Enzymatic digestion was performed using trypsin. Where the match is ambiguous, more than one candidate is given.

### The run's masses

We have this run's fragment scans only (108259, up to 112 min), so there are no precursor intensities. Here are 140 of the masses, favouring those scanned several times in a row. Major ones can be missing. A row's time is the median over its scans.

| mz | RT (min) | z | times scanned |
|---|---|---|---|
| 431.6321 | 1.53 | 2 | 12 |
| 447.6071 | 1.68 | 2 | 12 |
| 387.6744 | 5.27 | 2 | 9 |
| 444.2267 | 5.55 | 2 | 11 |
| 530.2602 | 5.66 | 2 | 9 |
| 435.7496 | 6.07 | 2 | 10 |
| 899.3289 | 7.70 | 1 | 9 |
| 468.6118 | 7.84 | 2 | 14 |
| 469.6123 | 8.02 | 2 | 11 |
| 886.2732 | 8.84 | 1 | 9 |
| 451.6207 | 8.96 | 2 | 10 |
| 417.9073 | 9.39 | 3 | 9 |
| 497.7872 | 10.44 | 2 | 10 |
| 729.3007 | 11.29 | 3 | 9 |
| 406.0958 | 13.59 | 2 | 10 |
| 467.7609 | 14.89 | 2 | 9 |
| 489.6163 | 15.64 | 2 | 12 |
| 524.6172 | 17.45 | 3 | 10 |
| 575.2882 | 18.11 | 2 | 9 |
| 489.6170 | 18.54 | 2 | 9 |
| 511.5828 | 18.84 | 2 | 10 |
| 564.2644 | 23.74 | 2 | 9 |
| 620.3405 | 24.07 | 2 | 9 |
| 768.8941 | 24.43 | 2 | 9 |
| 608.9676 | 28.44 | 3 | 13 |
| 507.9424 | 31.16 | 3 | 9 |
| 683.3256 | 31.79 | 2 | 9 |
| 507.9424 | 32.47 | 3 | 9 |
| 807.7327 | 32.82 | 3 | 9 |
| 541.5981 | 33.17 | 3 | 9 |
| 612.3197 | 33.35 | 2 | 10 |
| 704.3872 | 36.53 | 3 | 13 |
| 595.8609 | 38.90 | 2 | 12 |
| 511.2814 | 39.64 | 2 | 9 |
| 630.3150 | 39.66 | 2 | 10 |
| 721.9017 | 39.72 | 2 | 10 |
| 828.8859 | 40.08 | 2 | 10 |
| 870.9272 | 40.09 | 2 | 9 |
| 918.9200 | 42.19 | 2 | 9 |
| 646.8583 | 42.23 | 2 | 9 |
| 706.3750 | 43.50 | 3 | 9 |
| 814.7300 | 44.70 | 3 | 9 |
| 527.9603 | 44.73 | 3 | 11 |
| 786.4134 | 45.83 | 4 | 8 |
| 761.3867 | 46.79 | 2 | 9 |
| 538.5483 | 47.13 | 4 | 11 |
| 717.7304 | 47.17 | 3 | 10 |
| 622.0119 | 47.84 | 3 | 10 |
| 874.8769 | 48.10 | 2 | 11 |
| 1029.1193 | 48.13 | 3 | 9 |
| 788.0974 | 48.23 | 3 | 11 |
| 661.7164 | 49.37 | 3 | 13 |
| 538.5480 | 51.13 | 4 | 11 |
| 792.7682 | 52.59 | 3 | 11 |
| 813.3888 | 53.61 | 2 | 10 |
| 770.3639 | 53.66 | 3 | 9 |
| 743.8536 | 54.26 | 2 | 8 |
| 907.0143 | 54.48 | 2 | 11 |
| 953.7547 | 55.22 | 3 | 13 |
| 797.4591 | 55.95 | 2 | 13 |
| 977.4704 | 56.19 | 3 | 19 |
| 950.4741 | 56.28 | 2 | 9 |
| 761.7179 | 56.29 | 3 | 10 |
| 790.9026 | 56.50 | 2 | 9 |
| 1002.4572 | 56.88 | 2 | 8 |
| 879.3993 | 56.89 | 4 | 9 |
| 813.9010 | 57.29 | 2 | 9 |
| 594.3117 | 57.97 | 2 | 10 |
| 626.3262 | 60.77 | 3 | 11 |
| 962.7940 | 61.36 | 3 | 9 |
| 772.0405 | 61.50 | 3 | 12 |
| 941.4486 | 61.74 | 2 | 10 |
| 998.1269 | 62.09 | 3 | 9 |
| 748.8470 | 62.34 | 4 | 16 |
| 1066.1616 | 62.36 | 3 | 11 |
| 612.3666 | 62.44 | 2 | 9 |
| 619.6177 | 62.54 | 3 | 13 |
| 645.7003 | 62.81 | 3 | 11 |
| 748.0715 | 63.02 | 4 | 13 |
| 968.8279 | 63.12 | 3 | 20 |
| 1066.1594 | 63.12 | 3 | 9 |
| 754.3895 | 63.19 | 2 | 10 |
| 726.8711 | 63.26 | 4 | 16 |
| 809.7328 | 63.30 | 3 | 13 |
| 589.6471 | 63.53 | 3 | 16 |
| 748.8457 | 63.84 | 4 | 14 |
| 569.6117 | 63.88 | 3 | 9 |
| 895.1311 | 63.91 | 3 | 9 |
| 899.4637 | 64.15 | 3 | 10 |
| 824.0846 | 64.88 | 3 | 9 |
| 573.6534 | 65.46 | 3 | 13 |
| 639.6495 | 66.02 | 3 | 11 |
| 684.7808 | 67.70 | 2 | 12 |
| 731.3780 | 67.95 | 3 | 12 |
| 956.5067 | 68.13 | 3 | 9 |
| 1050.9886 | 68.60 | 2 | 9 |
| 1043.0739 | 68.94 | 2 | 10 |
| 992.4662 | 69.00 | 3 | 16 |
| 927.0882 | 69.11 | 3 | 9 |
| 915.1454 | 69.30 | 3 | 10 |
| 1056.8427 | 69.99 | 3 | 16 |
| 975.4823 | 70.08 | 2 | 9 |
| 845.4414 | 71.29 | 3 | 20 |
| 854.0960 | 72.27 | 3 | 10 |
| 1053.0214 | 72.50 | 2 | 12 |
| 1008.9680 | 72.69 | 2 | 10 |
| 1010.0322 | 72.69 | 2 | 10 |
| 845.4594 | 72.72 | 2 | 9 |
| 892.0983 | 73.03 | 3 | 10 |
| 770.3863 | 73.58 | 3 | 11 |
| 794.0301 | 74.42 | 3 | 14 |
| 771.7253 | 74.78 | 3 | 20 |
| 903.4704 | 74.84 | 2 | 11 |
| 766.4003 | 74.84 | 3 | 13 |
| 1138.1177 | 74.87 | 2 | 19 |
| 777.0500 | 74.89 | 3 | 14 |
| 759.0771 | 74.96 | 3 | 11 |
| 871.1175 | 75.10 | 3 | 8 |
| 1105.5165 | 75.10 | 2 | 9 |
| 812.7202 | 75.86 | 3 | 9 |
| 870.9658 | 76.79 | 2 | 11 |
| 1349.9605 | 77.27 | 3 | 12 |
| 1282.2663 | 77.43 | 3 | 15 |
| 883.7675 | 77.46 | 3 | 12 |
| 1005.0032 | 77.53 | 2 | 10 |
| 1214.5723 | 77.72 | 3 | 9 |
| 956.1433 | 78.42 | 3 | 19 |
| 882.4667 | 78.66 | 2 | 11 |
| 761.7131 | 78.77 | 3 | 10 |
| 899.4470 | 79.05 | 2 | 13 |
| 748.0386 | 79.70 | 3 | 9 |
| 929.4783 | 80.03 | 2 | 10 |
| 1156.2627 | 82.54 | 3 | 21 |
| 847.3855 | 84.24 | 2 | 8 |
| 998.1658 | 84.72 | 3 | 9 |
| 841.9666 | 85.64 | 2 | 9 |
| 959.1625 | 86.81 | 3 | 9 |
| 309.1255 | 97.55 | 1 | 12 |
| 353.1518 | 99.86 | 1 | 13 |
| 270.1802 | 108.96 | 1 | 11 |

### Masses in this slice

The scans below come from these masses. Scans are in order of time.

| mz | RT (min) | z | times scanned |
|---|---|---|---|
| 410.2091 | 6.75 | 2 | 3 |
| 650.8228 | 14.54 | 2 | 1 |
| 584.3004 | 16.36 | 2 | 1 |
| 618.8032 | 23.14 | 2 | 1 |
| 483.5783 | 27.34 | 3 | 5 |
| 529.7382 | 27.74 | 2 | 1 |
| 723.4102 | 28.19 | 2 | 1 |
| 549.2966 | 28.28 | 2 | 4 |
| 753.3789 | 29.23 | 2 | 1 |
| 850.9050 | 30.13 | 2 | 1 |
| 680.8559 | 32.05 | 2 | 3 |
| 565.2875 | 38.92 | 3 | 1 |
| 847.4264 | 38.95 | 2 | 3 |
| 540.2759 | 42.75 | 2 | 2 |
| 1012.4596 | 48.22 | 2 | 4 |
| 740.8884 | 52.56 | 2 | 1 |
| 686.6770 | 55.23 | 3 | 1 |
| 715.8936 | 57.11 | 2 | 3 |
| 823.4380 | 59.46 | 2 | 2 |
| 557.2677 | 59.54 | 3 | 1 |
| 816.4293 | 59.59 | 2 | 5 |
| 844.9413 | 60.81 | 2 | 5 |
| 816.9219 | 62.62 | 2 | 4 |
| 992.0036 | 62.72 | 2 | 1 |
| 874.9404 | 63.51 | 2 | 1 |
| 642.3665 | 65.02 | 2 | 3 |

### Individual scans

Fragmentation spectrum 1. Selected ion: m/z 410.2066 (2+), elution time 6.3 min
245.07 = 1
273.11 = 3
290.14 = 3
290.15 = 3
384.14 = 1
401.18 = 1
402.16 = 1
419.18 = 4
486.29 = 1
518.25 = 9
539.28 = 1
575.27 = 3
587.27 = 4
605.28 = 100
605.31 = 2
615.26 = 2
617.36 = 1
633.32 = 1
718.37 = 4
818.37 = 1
Best candidate: TISVEDR, probability 90%
Interpreted peaks: {"290.15": "y2+ +DR", "419.18": "y3+ +E", "518.25": "y4+ +V", "605.28": "y5+ +S", "718.37": "y6+ +I", "273.11": "y2-NH3+", "401.18": "y3-H2O+", "402.16": "y3-NH3+", "587.27": "y5-H2O+", "245.07": "ED internal"}

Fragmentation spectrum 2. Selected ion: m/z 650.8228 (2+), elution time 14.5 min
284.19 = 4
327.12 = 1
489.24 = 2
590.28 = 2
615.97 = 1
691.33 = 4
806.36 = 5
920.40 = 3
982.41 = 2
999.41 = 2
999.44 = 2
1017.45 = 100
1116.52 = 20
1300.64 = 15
Best candidate: IAVPNDTTNEAR, probability 99%
Interpreted peaks: {"489.24": "y4+", "590.28": "y5+ +T", "691.33": "y6+ +T", "806.36": "y7+ +D", "920.40": "y8+ +N", "1017.45": "y9+ +P", "1116.52": "y10+ +V", "284.19": "b3+ +IAV", "999.44": "y9-H2O+", "1300.64": "precursor+"}

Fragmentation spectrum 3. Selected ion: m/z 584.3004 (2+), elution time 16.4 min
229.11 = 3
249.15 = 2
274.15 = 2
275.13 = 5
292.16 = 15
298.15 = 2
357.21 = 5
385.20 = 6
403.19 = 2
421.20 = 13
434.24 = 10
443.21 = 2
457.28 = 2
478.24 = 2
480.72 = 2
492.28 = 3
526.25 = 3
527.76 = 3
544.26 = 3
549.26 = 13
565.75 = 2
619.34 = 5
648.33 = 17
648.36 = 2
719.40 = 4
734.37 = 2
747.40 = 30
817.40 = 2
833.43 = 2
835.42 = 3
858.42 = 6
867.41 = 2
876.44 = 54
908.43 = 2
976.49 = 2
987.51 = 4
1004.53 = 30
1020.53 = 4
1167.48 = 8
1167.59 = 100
Best candidate: YKEVVDTWK, probability 99%
Interpreted peaks: {"434.24": "y3+ +TWK", "549.26": "y4+ +D", "275.13": "y4++", "648.33": "y5+ +V", "747.40": "y6+ +V", "876.44": "y7+ +E", "1004.53": "y8+ +K", "292.16": "b2+ +YK", "421.20": "b3+ +E", "619.34": "b5+ +VV", "734.37": "b6+ +D", "835.42": "b7+ +T", "858.42": "y7-H2O+", "987.51": "y8-NH3+", "274.15": "b2-H2O+", "403.19": "b3-H2O+", "817.40": "b7-H2O+", "1167.59": "precursor+", "357.21": "KEV internal", "443.21": "EVVD internal"}

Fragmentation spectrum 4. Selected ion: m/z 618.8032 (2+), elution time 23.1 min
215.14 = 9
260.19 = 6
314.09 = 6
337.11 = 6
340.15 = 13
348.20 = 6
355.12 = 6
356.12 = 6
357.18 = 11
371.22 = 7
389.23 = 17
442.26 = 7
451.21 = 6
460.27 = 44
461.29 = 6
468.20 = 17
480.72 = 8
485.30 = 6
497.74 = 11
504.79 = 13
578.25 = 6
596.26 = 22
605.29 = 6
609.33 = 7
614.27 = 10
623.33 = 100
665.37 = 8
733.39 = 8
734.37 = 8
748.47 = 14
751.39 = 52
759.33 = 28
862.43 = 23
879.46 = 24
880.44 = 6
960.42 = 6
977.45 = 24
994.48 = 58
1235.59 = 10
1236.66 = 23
Best candidate: ELDQQYAEIK, probability 98%
Interpreted peaks: {"260.19": "y2+ +IK", "389.23": "y3+ +E", "460.27": "y4+ +A", "623.33": "y5+ +Y", "751.39": "y6+ +Q", "879.46": "y7+ +Q", "994.48": "y8+ +D", "497.74": "y8++", "614.27": "b5+", "371.22": "y3-H2O+", "442.26": "y4-H2O+", "733.39": "y6-H2O+", "734.37": "y6-NH3+", "862.43": "y7-NH3+", "977.45": "y8-NH3+", "340.15": "b3-H2O+", "468.20": "b4-H2O+", "596.26": "b5-H2O+", "759.33": "b6-H2O+", "215.14": "a2+", "357.18": "LDQ internal"}

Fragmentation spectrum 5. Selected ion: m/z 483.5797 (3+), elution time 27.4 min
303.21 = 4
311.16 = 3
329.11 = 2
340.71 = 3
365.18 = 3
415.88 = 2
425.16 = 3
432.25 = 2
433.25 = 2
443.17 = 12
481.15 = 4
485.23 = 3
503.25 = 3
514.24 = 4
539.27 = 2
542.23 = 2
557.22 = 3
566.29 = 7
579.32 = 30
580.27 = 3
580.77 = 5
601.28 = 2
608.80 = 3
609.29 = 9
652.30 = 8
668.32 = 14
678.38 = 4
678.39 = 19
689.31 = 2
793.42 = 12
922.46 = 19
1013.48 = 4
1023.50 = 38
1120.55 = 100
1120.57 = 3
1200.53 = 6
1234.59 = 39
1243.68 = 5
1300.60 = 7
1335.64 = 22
Best candidate: LTNPTEDVFEKR, probability 99%
Interpreted peaks: {"303.21": "y2+ +KR", "432.25": "y3+ +E", "579.32": "y4+ +F", "678.39": "y5+ +V", "793.42": "y6+ +D", "922.46": "y7+ +E", "1023.50": "y8+ +T", "1120.57": "y9+ +P", "1234.59": "y10+ +N", "1335.64": "y11+ +T", "668.32": "y11++", "503.25": "y8-H2O++", "608.80": "y10-H2O++", "609.29": "y10-NH3++", "311.16": "b3-H2O+", "443.17": "PTED internal", "689.31": "PTEDVF internal"}

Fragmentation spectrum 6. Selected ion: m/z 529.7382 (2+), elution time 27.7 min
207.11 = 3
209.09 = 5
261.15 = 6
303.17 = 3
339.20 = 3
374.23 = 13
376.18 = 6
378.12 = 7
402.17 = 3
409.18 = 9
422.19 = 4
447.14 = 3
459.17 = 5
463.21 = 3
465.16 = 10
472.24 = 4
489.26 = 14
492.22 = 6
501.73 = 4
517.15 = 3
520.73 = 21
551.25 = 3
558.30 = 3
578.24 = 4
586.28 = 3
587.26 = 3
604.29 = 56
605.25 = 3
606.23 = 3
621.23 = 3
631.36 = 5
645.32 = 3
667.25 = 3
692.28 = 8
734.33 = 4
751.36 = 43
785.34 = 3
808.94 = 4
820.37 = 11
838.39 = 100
Best candidate: GYSFDDLNK, probability 99%
Interpreted peaks: {"261.15": "y2+ +NK", "374.23": "y3+ +L", "489.26": "y4+ +D", "604.29": "y5+ +D", "751.36": "y6+ +F", "376.18": "y6++", "838.39": "y7+ +S", "472.24": "y4-NH3+", "586.28": "y5-H2O+", "587.26": "y5-NH3+", "734.33": "y6-NH3+", "820.37": "y7-H2O+", "492.22": "y8-H2O++", "520.73": "precursor-H2O++", "378.12": "FDD internal", "465.16": "SFDD internal"}

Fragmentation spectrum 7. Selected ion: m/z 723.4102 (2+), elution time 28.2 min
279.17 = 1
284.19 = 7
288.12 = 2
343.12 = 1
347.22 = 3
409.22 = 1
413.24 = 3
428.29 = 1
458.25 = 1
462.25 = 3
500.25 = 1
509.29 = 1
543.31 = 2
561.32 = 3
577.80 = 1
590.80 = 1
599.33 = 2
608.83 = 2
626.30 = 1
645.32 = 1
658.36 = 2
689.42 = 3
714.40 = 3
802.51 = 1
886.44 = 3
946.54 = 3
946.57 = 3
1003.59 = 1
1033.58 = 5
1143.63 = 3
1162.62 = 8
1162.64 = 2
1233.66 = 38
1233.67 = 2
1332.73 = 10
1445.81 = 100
Best candidate: LVAESGSLKVDSLK, probability 99%
Interpreted peaks: {"347.22": "y3+ +SLK", "462.25": "y4+ +D", "561.32": "y5+ +V", "689.42": "y6+ +K", "802.51": "y7+ +L", "946.54": "y9+ +GS", "1033.58": "y10+ +S", "1162.64": "y11+ +E", "1233.67": "y12+ +A", "1332.73": "y13+ +V", "284.19": "b3+ +LVA", "413.24": "b4+ +E", "543.31": "y5-H2O+", "608.83": "y12-NH3++", "658.36": "y13-NH3++", "626.30": "b7-H2O+", "714.40": "precursor-H2O++", "1445.81": "precursor+", "288.12": "AES internal", "428.29": "SLKV internal"}

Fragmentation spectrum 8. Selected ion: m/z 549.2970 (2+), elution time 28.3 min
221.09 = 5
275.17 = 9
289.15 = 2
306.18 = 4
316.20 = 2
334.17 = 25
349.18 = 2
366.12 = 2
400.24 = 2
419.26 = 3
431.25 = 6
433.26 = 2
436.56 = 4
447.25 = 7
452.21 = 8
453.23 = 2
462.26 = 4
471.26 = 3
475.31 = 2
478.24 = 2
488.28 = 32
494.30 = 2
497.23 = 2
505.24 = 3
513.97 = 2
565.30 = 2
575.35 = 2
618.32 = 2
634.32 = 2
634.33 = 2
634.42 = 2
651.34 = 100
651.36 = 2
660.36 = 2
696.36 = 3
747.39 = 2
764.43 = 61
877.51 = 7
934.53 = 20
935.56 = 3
Best candidate: YGIIYGGVQK, probability 80%; or YGLIYGGVQK, probability 15%
I/L variants: identical fragment masses.
Interpreted peaks (top candidate): {"275.17": "y2+ +QK", "431.25": "y4+ +GV", "488.28": "y5+ +G", "651.34": "y6+ +Y", "764.43": "y7+ +I", "877.51": "y8+ +I", "934.53": "y9+ +G", "221.09": "b2+ +YG", "334.17": "b3+ +I", "447.25": "b4+ +I", "471.26": "y5-NH3+", "634.32": "y6-NH3+", "747.39": "y7-NH3+", "306.18": "a3+", "419.26": "a4+"}

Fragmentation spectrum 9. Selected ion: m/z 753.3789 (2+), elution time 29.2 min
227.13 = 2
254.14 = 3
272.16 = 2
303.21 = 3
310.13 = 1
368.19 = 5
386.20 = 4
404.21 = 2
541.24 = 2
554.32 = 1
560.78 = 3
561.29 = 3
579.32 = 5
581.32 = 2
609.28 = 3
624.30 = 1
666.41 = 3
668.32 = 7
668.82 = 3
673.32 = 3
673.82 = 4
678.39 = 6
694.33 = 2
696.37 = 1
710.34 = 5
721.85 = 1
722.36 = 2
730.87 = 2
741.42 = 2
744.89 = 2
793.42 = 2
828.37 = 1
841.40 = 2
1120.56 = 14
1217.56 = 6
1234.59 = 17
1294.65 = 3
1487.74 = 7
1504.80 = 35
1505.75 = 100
Compared with scan 5, this peptide measures about 57.03 Da heavier. The peaks in common include that scan's y4+, y5+, y6+, y9+, y10+ and y11++.
Best candidate: (cam)-LTNPTEDVFEKR, probability 85%; or something else, probability 15%
Interpreted peaks: {"579.32": "y4+", "678.39": "y5+ +V", "793.42": "y6+ +D", "1120.56": "y9+ +PTE", "560.78": "y9++", "1234.59": "y10+ +N", "668.32": "y11++ +T", "272.16": "b2+ +(cam)-LT", "386.20": "b3+ +N", "828.37": "b7+", "1217.56": "y10-NH3+", "609.28": "y10-NH3++", "368.19": "b3-H2O+", "1505.75": "precursor+", "561.29": "y9++ iso1"}

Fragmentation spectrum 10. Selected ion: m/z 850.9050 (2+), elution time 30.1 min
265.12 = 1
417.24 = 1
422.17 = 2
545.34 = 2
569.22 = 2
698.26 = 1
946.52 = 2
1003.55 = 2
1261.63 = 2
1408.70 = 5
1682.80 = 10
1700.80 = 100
Best candidate: EYFEEGSSNIKIER, probability 99%
Interpreted peaks: {"417.24": "y3+ +IER", "545.34": "y4+ +K", "946.52": "y8+", "1003.55": "y9+ +G", "1261.63": "y11+ +EE", "1408.70": "y12+ +F", "569.22": "b4+", "698.26": "b5+ +E", "422.17": "b3-H2O+", "265.12": "a2+", "1700.80": "precursor+"}

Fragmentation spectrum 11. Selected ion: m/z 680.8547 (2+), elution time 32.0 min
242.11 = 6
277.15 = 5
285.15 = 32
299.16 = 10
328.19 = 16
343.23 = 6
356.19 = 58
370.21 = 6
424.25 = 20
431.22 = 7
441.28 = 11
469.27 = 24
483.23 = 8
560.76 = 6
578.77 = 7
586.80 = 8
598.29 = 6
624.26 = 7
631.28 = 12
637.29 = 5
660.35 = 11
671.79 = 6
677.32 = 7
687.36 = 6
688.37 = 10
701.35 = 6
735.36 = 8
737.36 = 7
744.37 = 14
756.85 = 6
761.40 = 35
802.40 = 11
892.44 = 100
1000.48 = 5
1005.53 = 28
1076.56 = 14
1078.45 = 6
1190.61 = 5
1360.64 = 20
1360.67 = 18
Best candidate: AVNAIMTTDTVPK, probability 99%
Interpreted peaks: {"343.23": "y3+ +VPK", "660.35": "y6+ +TDT", "761.40": "y7+ +T", "892.44": "y8+ +M", "1005.53": "y9+ +I", "1076.56": "y10+ +A", "1190.61": "y11+ +N", "285.15": "b3+ +AVN", "356.19": "b4+ +A", "469.27": "b5+ +I", "701.35": "b7+ +MT", "802.40": "b8+ +T", "744.37": "y7-NH3+", "586.80": "y11-H2O++", "1000.48": "b10-H2O+", "328.19": "a4+", "441.28": "a5+"}

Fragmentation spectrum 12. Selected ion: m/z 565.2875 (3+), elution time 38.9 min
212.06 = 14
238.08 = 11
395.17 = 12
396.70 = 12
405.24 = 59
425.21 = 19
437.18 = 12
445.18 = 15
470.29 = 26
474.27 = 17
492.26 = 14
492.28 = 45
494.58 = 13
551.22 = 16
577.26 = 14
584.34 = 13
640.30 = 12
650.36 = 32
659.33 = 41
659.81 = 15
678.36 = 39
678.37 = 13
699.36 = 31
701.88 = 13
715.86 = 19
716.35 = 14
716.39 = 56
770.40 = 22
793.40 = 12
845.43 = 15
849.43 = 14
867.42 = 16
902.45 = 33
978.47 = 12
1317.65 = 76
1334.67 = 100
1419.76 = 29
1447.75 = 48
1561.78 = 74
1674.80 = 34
Best candidate: KLYSWNGEDKLINN, probability 99%
Interpreted peaks: {"716.39": "y6+", "845.43": "y7+ +E", "902.45": "y8+ +G", "405.24": "b3+ +KLY", "492.28": "b4+ +S", "678.36": "b5+ +W", "396.70": "b6++ +N", "849.43": "b7+ +G", "425.21": "b7++", "978.47": "b8+ +E", "1334.67": "b11+ +DKL", "1447.75": "b12+ +I", "1561.78": "b13+ +N", "584.34": "y5-NH3+", "699.36": "y6-NH3+", "474.27": "b4-H2O+", "1317.65": "b11-NH3+", "659.33": "b11-NH3++", "715.86": "b12-NH3++", "650.36": "a5+", "1419.76": "a12+", "437.18": "YSW internal", "445.18": "SWNG internal"}

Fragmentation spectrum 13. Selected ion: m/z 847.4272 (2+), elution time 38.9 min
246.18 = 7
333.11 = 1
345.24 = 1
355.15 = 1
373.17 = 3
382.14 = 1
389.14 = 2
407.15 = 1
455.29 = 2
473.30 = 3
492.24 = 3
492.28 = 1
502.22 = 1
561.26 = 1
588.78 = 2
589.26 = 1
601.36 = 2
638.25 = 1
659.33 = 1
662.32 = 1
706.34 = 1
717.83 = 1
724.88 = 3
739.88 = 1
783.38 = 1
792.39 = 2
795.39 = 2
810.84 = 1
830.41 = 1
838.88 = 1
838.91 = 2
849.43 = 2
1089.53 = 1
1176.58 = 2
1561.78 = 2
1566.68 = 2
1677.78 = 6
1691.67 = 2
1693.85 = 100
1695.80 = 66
The same neutral mass as scan 12, in a different charge state and at about the same time. Shared peaks include scan 12's b4+, b7+ and b13+.
Best candidate: KLYSWNGEDKLINN, probability 90%
Interpreted peaks: {"601.36": "y5+", "783.38": "y13++", "492.28": "b4+", "792.39": "b6+ +WN", "849.43": "b7+ +G", "1561.78": "b13+", "717.83": "y12-H2O++", "659.33": "b11-NH3++", "838.91": "precursor-NH3++", "1693.85": "precursor+"}

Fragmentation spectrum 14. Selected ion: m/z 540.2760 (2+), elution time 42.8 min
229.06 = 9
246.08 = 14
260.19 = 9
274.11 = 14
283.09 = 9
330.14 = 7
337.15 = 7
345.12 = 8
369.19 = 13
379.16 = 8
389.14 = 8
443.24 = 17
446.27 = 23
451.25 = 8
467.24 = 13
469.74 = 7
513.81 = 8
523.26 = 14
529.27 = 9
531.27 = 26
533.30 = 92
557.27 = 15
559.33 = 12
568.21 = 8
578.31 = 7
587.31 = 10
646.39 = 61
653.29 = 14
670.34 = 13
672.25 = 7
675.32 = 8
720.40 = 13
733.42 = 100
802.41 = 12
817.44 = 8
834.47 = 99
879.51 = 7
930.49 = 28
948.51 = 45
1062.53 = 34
Best candidate: MNTSLSWIK, probability 99%
Interpreted peaks: {"260.19": "y2+ +IK", "446.27": "y3+ +W", "533.30": "y4+ +S", "646.39": "y5+ +L", "733.42": "y6+ +S", "834.47": "y7+ +T", "948.51": "y8+ +N", "817.44": "y7-NH3+", "930.49": "y8-H2O+", "229.06": "b2-NH3+", "531.27": "precursor-H2O++"}

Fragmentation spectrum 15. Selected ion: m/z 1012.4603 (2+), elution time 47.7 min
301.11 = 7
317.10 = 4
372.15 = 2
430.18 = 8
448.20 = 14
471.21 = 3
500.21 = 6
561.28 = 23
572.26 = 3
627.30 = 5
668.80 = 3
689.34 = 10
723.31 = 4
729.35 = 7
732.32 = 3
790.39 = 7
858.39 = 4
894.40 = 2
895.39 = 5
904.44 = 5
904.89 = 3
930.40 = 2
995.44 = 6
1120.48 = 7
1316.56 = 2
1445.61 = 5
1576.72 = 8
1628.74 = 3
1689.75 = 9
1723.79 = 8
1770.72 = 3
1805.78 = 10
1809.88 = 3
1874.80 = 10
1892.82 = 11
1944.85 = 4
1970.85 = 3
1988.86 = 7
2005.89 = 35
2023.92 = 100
Best candidate: DNAAQKTEDFNTQLNDSL, probability 99%
Interpreted peaks: {"448.20": "y4+", "561.28": "y5+ +L", "689.34": "y6+ +Q", "790.39": "y7+ +T", "904.44": "y8+ +N", "1723.79": "y15+", "301.11": "b3+ +DNA", "372.15": "b4+ +A", "500.21": "b5+ +Q", "729.35": "b7+ +KT", "858.39": "b8+ +E", "1120.48": "b10+ +DF", "732.32": "b13++ +NTQ", "1576.72": "b14+ +L", "1805.78": "b16+ +ND", "1892.82": "b17+ +S", "1445.61": "b13-H2O+", "723.31": "b13-H2O++", "894.40": "b16-H2O++", "1874.80": "b17-H2O+", "2023.92": "precursor+"}

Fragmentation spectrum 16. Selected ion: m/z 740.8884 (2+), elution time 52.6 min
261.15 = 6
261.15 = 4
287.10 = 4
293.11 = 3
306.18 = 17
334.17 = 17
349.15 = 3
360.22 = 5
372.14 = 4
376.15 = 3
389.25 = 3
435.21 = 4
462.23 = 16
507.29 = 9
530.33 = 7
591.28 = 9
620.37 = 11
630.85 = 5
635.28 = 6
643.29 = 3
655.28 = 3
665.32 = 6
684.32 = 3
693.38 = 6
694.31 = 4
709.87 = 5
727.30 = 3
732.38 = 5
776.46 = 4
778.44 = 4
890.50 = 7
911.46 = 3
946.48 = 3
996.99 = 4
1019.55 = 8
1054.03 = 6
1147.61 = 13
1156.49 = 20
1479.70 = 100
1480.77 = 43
Best candidate: (cam)-YLQENGVLFVGGK, probability 90%
Interpreted peaks: {"261.15": "y3+ +GGK", "360.22": "y4+ +V", "507.29": "y5+ +F", "620.37": "y6+ +L", "776.46": "y8+ +GV", "890.50": "y9+ +N", "1019.55": "y10+ +E", "1147.61": "y11+ +Q", "630.85": "y12++ +L", "334.17": "b2+ +(cam)-YL", "462.23": "b3+ +Q", "591.28": "b4+ +E", "306.18": "a2+", "732.38": "precursor-NH3++", "1480.77": "precursor+"}

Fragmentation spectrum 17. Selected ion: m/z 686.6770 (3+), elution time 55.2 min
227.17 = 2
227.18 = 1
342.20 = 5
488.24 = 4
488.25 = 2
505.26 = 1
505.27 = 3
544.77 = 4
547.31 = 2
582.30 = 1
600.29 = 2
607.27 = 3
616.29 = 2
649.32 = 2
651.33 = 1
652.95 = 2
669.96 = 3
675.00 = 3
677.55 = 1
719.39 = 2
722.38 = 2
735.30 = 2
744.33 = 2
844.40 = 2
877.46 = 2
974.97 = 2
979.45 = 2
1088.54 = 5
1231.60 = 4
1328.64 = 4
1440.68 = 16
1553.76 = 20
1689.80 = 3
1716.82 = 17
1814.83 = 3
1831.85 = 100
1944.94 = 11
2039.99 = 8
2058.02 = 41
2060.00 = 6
Best candidate: LIDYINTHPDFIQPESR, probability 90%
Interpreted peaks: {"488.24": "y4+", "616.29": "y5+ +Q", "1088.54": "y9+", "544.77": "y9++", "1440.68": "y12+ +NTH", "1553.76": "y13+ +I", "1716.82": "y14+ +Y", "1831.85": "y15+ +D", "1944.94": "y16+ +I", "227.17": "b2+ +LI", "342.20": "b3+ +D", "505.27": "b4+ +Y", "1814.83": "y15-NH3+", "2058.02": "precursor+", "505.26": "IDYI internal"}

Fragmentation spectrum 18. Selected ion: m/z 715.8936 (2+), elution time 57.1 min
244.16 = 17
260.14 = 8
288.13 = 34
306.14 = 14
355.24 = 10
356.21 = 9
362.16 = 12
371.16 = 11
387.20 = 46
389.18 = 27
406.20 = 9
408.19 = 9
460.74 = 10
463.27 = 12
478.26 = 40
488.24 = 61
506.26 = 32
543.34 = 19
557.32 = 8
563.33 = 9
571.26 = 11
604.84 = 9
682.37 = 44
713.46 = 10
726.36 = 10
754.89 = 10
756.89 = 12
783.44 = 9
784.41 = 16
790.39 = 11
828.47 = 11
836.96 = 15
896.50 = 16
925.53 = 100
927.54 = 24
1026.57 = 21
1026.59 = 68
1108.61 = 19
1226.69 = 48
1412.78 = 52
Best candidate: GFTVTPDGITVVPK, probability 99%
Interpreted peaks: {"244.16": "y2+ +PK", "543.34": "y5+ +TVV", "713.46": "y7+ +GI", "828.47": "y8+ +D", "925.53": "y9+ +P", "463.27": "y9++", "1026.59": "y10+ +T", "563.33": "y11++ +V", "1226.69": "y12+ +T", "306.14": "b3+ +GFT", "506.26": "b5+ +VT", "1108.61": "y11-NH3+", "604.84": "y12-H2O++", "288.13": "b3-H2O+", "387.20": "b4-H2O+", "488.24": "b5-H2O+", "478.26": "a5+"}

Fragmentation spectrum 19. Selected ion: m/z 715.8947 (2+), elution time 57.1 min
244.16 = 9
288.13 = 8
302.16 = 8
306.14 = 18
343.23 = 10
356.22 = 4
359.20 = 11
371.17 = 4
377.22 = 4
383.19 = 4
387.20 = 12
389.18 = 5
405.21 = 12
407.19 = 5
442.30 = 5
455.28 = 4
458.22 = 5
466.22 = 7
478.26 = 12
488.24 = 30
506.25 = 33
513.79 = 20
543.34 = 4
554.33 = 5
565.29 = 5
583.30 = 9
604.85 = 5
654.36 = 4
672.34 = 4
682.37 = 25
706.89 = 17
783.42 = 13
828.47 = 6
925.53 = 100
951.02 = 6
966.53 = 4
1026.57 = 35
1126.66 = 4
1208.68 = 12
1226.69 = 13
Same precursor as scan 18 and at about the same time. Recurring here: that scan's b3+, b5+, y2+, y5+, y8+, y9+, y10+ and y12+.
Best candidate: GFTVTPDGITVVPK, probability 99%
Interpreted peaks: {"244.16": "y2+ +PK", "343.23": "y3+ +V", "442.30": "y4+ +V", "543.34": "y5+ +T", "828.47": "y8+ +DGI", "925.53": "y9+ +P", "1026.57": "y10+ +T", "513.79": "y10++", "1226.69": "y12+ +TV", "306.14": "b3+ +GFT", "405.21": "b4+ +V", "506.25": "b5+ +T", "554.33": "y11-H2O++", "1208.68": "y12-H2O+", "604.85": "y12-H2O++", "288.13": "b3-H2O+", "387.20": "b4-H2O+", "488.24": "b5-H2O+", "377.22": "a4+", "478.26": "a5+", "706.89": "precursor-H2O++", "383.19": "PDGI internal", "583.30": "PDGITV internal"}

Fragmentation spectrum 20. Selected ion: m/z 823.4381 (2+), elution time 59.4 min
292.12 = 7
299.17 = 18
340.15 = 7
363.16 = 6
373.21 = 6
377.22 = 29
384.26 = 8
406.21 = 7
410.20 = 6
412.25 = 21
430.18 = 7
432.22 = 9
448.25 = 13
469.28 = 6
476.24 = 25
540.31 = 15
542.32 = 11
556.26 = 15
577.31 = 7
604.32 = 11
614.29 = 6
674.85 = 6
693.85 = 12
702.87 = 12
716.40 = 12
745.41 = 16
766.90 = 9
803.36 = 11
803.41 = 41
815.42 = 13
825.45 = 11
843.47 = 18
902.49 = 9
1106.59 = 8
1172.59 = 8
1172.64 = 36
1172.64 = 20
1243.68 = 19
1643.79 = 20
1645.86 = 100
Best candidate: none found

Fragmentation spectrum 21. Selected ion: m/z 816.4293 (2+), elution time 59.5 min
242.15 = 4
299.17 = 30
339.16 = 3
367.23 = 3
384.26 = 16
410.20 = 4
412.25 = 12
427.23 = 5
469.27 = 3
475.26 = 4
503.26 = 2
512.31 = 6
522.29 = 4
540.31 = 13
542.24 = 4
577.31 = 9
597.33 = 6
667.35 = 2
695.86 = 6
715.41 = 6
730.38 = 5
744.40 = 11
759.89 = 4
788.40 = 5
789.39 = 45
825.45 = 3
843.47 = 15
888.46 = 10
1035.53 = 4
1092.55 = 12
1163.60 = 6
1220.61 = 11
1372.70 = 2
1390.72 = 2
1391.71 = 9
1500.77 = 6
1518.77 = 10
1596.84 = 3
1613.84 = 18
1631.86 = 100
Best candidate: IQGIGAGFVPDTLDTK, probability 99%
Interpreted peaks: {"577.31": "y5+", "789.39": "y7+ +PD", "888.46": "y8+ +V", "1035.53": "y9+ +F", "1092.55": "y10+ +G", "1163.60": "y11+ +A", "1220.61": "y12+ +G", "667.35": "y13++ +I", "1390.72": "y14+ +G", "695.86": "y14++", "1518.77": "y15+ +Q", "759.89": "y15++", "242.15": "b2+ +IQ", "299.17": "b3+ +G", "412.25": "b4+ +I", "469.27": "b5+ +G", "540.31": "b6+ +A", "597.33": "b7+ +G", "744.40": "b8+ +F", "843.47": "b9+ +V", "1372.70": "y14-H2O+", "1500.77": "y15-H2O+", "825.45": "b9-H2O+", "384.26": "a4+", "512.31": "a6+", "1631.86": "precursor+", "542.24": "PDTLD internal"}

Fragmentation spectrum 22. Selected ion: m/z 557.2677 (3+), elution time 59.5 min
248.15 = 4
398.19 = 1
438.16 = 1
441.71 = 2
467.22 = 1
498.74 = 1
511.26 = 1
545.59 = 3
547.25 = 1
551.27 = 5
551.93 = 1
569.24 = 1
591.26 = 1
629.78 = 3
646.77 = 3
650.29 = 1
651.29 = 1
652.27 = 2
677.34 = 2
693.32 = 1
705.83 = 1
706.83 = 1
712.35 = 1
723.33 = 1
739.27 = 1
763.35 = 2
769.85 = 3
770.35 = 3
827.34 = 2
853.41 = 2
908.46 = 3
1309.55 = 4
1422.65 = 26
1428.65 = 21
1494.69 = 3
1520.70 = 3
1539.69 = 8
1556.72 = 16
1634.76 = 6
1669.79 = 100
Best candidate: unassigned

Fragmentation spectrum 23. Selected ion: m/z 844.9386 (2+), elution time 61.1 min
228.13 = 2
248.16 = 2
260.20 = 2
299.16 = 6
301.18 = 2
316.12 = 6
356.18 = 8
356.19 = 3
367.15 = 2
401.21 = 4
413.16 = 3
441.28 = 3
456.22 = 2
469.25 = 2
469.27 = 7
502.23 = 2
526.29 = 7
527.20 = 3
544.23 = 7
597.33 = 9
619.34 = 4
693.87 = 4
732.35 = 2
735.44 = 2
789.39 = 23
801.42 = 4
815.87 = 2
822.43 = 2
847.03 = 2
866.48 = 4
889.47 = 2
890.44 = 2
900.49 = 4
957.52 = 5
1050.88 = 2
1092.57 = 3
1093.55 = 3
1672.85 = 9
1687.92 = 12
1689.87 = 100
Best candidate: (cam)-IQGIGAGFVPDTLDTK, probability 40%; or something else, probability 60%
Interpreted peaks: {"248.16": "y2+ +TK", "789.39": "y7+", "1092.57": "y10+ +GFV", "356.19": "b3+ +(cam)-IQG", "469.27": "b4+ +I", "526.29": "b5+ +G", "597.33": "b6+ +A", "801.42": "b8+ +GF", "900.49": "b9+ +V"}

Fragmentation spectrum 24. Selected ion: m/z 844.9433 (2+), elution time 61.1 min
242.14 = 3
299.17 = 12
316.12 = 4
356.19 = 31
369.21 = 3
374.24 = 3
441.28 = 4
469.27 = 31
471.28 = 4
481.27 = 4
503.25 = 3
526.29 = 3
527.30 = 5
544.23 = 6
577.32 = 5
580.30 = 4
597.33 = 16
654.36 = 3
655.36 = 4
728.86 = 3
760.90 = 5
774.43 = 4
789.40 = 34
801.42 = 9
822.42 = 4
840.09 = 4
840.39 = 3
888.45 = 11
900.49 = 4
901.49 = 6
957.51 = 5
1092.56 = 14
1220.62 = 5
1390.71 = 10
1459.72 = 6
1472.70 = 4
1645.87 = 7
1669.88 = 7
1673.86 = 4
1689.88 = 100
Relative to scan 21, this peptide measures about 57.03 Da heavier. The peaks in common include scan 21's y5+, y7+, y8+, y10+, y12+ and y14+. Moved by the same mass: that scan's b3+ to 356.19, b4+ to 469.27, b5+ to 526.29, b6+ to 597.33, b7+ to 654.36.
Best candidate: (cam)-IQGIGAGFVPDTLDTK, probability 75%; or something else, probability 25%
Interpreted peaks: {"577.32": "y5+", "789.40": "y7+ +PD", "888.45": "y8+ +V", "1092.56": "y10+ +GF", "1220.62": "y12+ +GA", "1390.71": "y14+ +GI", "299.17": "b2+ +(cam)-IQ", "356.19": "b3+ +G", "469.27": "b4+ +I", "526.29": "b5+ +G", "597.33": "b6+ +A", "654.36": "b7+ +G", "801.42": "b8+ +F", "900.49": "b9+ +V", "580.30": "b6-NH3+"}

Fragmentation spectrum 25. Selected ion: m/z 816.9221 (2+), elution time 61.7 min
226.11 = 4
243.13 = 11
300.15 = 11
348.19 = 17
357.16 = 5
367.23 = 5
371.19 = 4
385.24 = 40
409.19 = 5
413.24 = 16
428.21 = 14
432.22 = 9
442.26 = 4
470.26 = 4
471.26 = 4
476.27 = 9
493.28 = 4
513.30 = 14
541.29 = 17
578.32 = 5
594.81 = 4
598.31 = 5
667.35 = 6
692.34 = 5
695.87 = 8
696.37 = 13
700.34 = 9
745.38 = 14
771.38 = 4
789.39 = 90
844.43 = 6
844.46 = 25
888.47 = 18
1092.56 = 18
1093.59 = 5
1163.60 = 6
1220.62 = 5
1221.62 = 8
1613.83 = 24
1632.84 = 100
Relative to scan 21, this peptide measures about 0.99 Da heavier. Recurring here: scan 21's y7+, y8+, y10+, y11+, y12+, y13++ and y14++. Moved by the same mass: that scan's b2+ to 243.13, b3+ to 300.15, b4+ to 413.24, b5+ to 470.26, b6+ to 541.29.
Best candidate: IQ(deam)GIGAGFVPDTLDTK, probability 98%
Interpreted peaks: {"476.27": "y4+", "692.34": "y6+ +DT", "789.39": "y7+ +P", "888.47": "y8+ +V", "1092.56": "y10+ +GF", "1163.60": "y11+ +A", "1220.62": "y12+ +G", "667.35": "y13++ +I", "695.87": "y14++ +G", "243.13": "b2+ +IQ(deam)", "300.15": "b3+ +G", "413.24": "b4+ +I", "470.26": "b5+ +G", "541.29": "b6+ +A", "598.31": "b7+ +G", "745.38": "b8+ +F", "844.46": "b9+ +V", "771.38": "y7-H2O+", "442.26": "a5+", "513.30": "a6+", "1632.84": "precursor+", "696.37": "y14++ iso1"}

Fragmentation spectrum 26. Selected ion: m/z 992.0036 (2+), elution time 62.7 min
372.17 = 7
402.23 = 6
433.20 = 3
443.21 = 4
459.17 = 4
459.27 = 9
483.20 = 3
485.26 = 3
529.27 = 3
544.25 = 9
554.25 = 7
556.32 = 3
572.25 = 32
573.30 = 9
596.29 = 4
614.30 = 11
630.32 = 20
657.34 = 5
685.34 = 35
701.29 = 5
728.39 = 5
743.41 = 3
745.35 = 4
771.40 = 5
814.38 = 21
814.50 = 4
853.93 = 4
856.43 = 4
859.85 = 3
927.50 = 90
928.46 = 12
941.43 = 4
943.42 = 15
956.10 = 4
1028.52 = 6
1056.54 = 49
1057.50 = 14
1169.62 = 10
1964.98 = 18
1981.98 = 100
Best candidate: AEIEEIELEPSLGNGGLGR, probability 99%
Interpreted peaks: {"459.27": "y5+", "573.30": "y6+ +N", "630.32": "y7+ +G", "743.41": "y8+ +L", "927.50": "y10+ +PS", "1056.54": "y11+ +E", "1169.62": "y12+ +L", "443.21": "b4+", "572.25": "b5+ +E", "685.34": "b6+ +I", "814.38": "b7+ +E", "554.25": "b5-H2O+", "657.34": "a6+", "372.17": "EIE internal", "485.26": "IEEI internal"}

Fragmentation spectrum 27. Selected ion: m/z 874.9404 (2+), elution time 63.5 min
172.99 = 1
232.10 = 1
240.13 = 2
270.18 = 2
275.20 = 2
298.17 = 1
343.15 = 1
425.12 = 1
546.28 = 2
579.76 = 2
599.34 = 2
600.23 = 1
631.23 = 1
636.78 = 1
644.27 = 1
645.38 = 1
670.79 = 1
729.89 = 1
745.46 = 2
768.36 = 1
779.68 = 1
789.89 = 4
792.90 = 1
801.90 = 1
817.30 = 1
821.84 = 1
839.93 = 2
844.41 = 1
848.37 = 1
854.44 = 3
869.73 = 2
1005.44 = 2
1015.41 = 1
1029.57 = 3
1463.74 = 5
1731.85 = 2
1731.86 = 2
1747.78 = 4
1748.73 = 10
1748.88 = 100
Best candidate: AVDGVDDWFVQELKK, probability 80%; or something else, probability 20%
Interpreted peaks: {"275.20": "y2+ +KK", "645.38": "y5+ +QEL", "1463.74": "y12+", "789.89": "y13++ +D", "343.15": "b4+", "1005.44": "b9+", "801.90": "b14++", "792.90": "b14-H2O++", "1748.88": "precursor+"}

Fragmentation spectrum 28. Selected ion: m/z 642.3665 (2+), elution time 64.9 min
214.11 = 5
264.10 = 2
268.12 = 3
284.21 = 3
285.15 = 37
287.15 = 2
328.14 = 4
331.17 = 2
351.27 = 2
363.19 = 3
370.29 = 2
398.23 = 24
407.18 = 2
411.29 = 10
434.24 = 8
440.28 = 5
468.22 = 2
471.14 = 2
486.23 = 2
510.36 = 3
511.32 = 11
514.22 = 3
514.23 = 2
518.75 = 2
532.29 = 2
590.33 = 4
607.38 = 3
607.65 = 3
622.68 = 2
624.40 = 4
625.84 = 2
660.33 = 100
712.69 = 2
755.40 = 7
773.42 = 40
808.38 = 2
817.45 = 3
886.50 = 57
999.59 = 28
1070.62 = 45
Best candidate: NVAILIPETWK, probability 99%
Interpreted peaks: {"434.24": "y3+ +TWK", "660.33": "y5+ +PE", "773.42": "y6+ +I", "886.50": "y7+ +L", "999.59": "y8+ +I", "1070.62": "y9+ +A", "214.11": "b2+ +NV", "285.15": "b3+ +A", "398.23": "b4+ +I", "511.32": "b5+ +L", "624.40": "b6+ +I", "755.40": "y6-H2O+", "268.12": "b3-NH3+", "607.38": "b6-NH3+", "411.29": "AILI internal"}

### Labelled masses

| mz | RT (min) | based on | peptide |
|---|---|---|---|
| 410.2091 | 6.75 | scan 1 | TISVEDR |
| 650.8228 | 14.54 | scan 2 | IAVPNDTTNEAR |
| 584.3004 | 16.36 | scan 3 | YKEVVDTWK |
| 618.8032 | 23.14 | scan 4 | ELDQQYAEIK |
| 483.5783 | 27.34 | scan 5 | LTNPTEDVFEKR |
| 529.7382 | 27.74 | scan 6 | GYSFDDLNK |
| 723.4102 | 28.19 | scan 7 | LVAESGSLKVDSLK |
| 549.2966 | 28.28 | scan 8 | YGIIYGGVQK (I or L uncertain) |
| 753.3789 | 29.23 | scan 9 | (cam)-LTNPTEDVFEKR |
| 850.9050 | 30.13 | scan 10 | EYFEEGSSNIKIER |
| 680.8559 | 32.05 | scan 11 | AVNAIMTTDTVPK |
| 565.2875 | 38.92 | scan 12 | KLYSWNGEDKLINN |
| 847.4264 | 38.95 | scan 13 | KLYSWNGEDKLINN |
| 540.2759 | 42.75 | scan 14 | MNTSLSWIK |
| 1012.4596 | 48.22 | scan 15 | DNAAQKTEDFNTQLNDSL |
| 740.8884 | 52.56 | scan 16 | (cam)-YLQENGVLFVGGK |
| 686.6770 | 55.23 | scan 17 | LIDYINTHPDFIQPESR |
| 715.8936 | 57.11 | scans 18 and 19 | GFTVTPDGITVVPK |
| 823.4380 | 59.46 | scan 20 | unknown |
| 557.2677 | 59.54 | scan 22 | unknown |
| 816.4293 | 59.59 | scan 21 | IQGIGAGFVPDTLDTK |
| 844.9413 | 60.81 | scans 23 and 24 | (cam)-IQGIGAGFVPDTLDTK (uncertain) |
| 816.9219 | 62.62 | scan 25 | IQ(deam)GIGAGFVPDTLDTK |
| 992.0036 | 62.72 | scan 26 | AEIEEIELEPSLGNGGLGR |
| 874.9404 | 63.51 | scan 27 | AVDGVDDWFVQELKK (uncertain) |
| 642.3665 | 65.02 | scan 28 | NVAILIPETWK |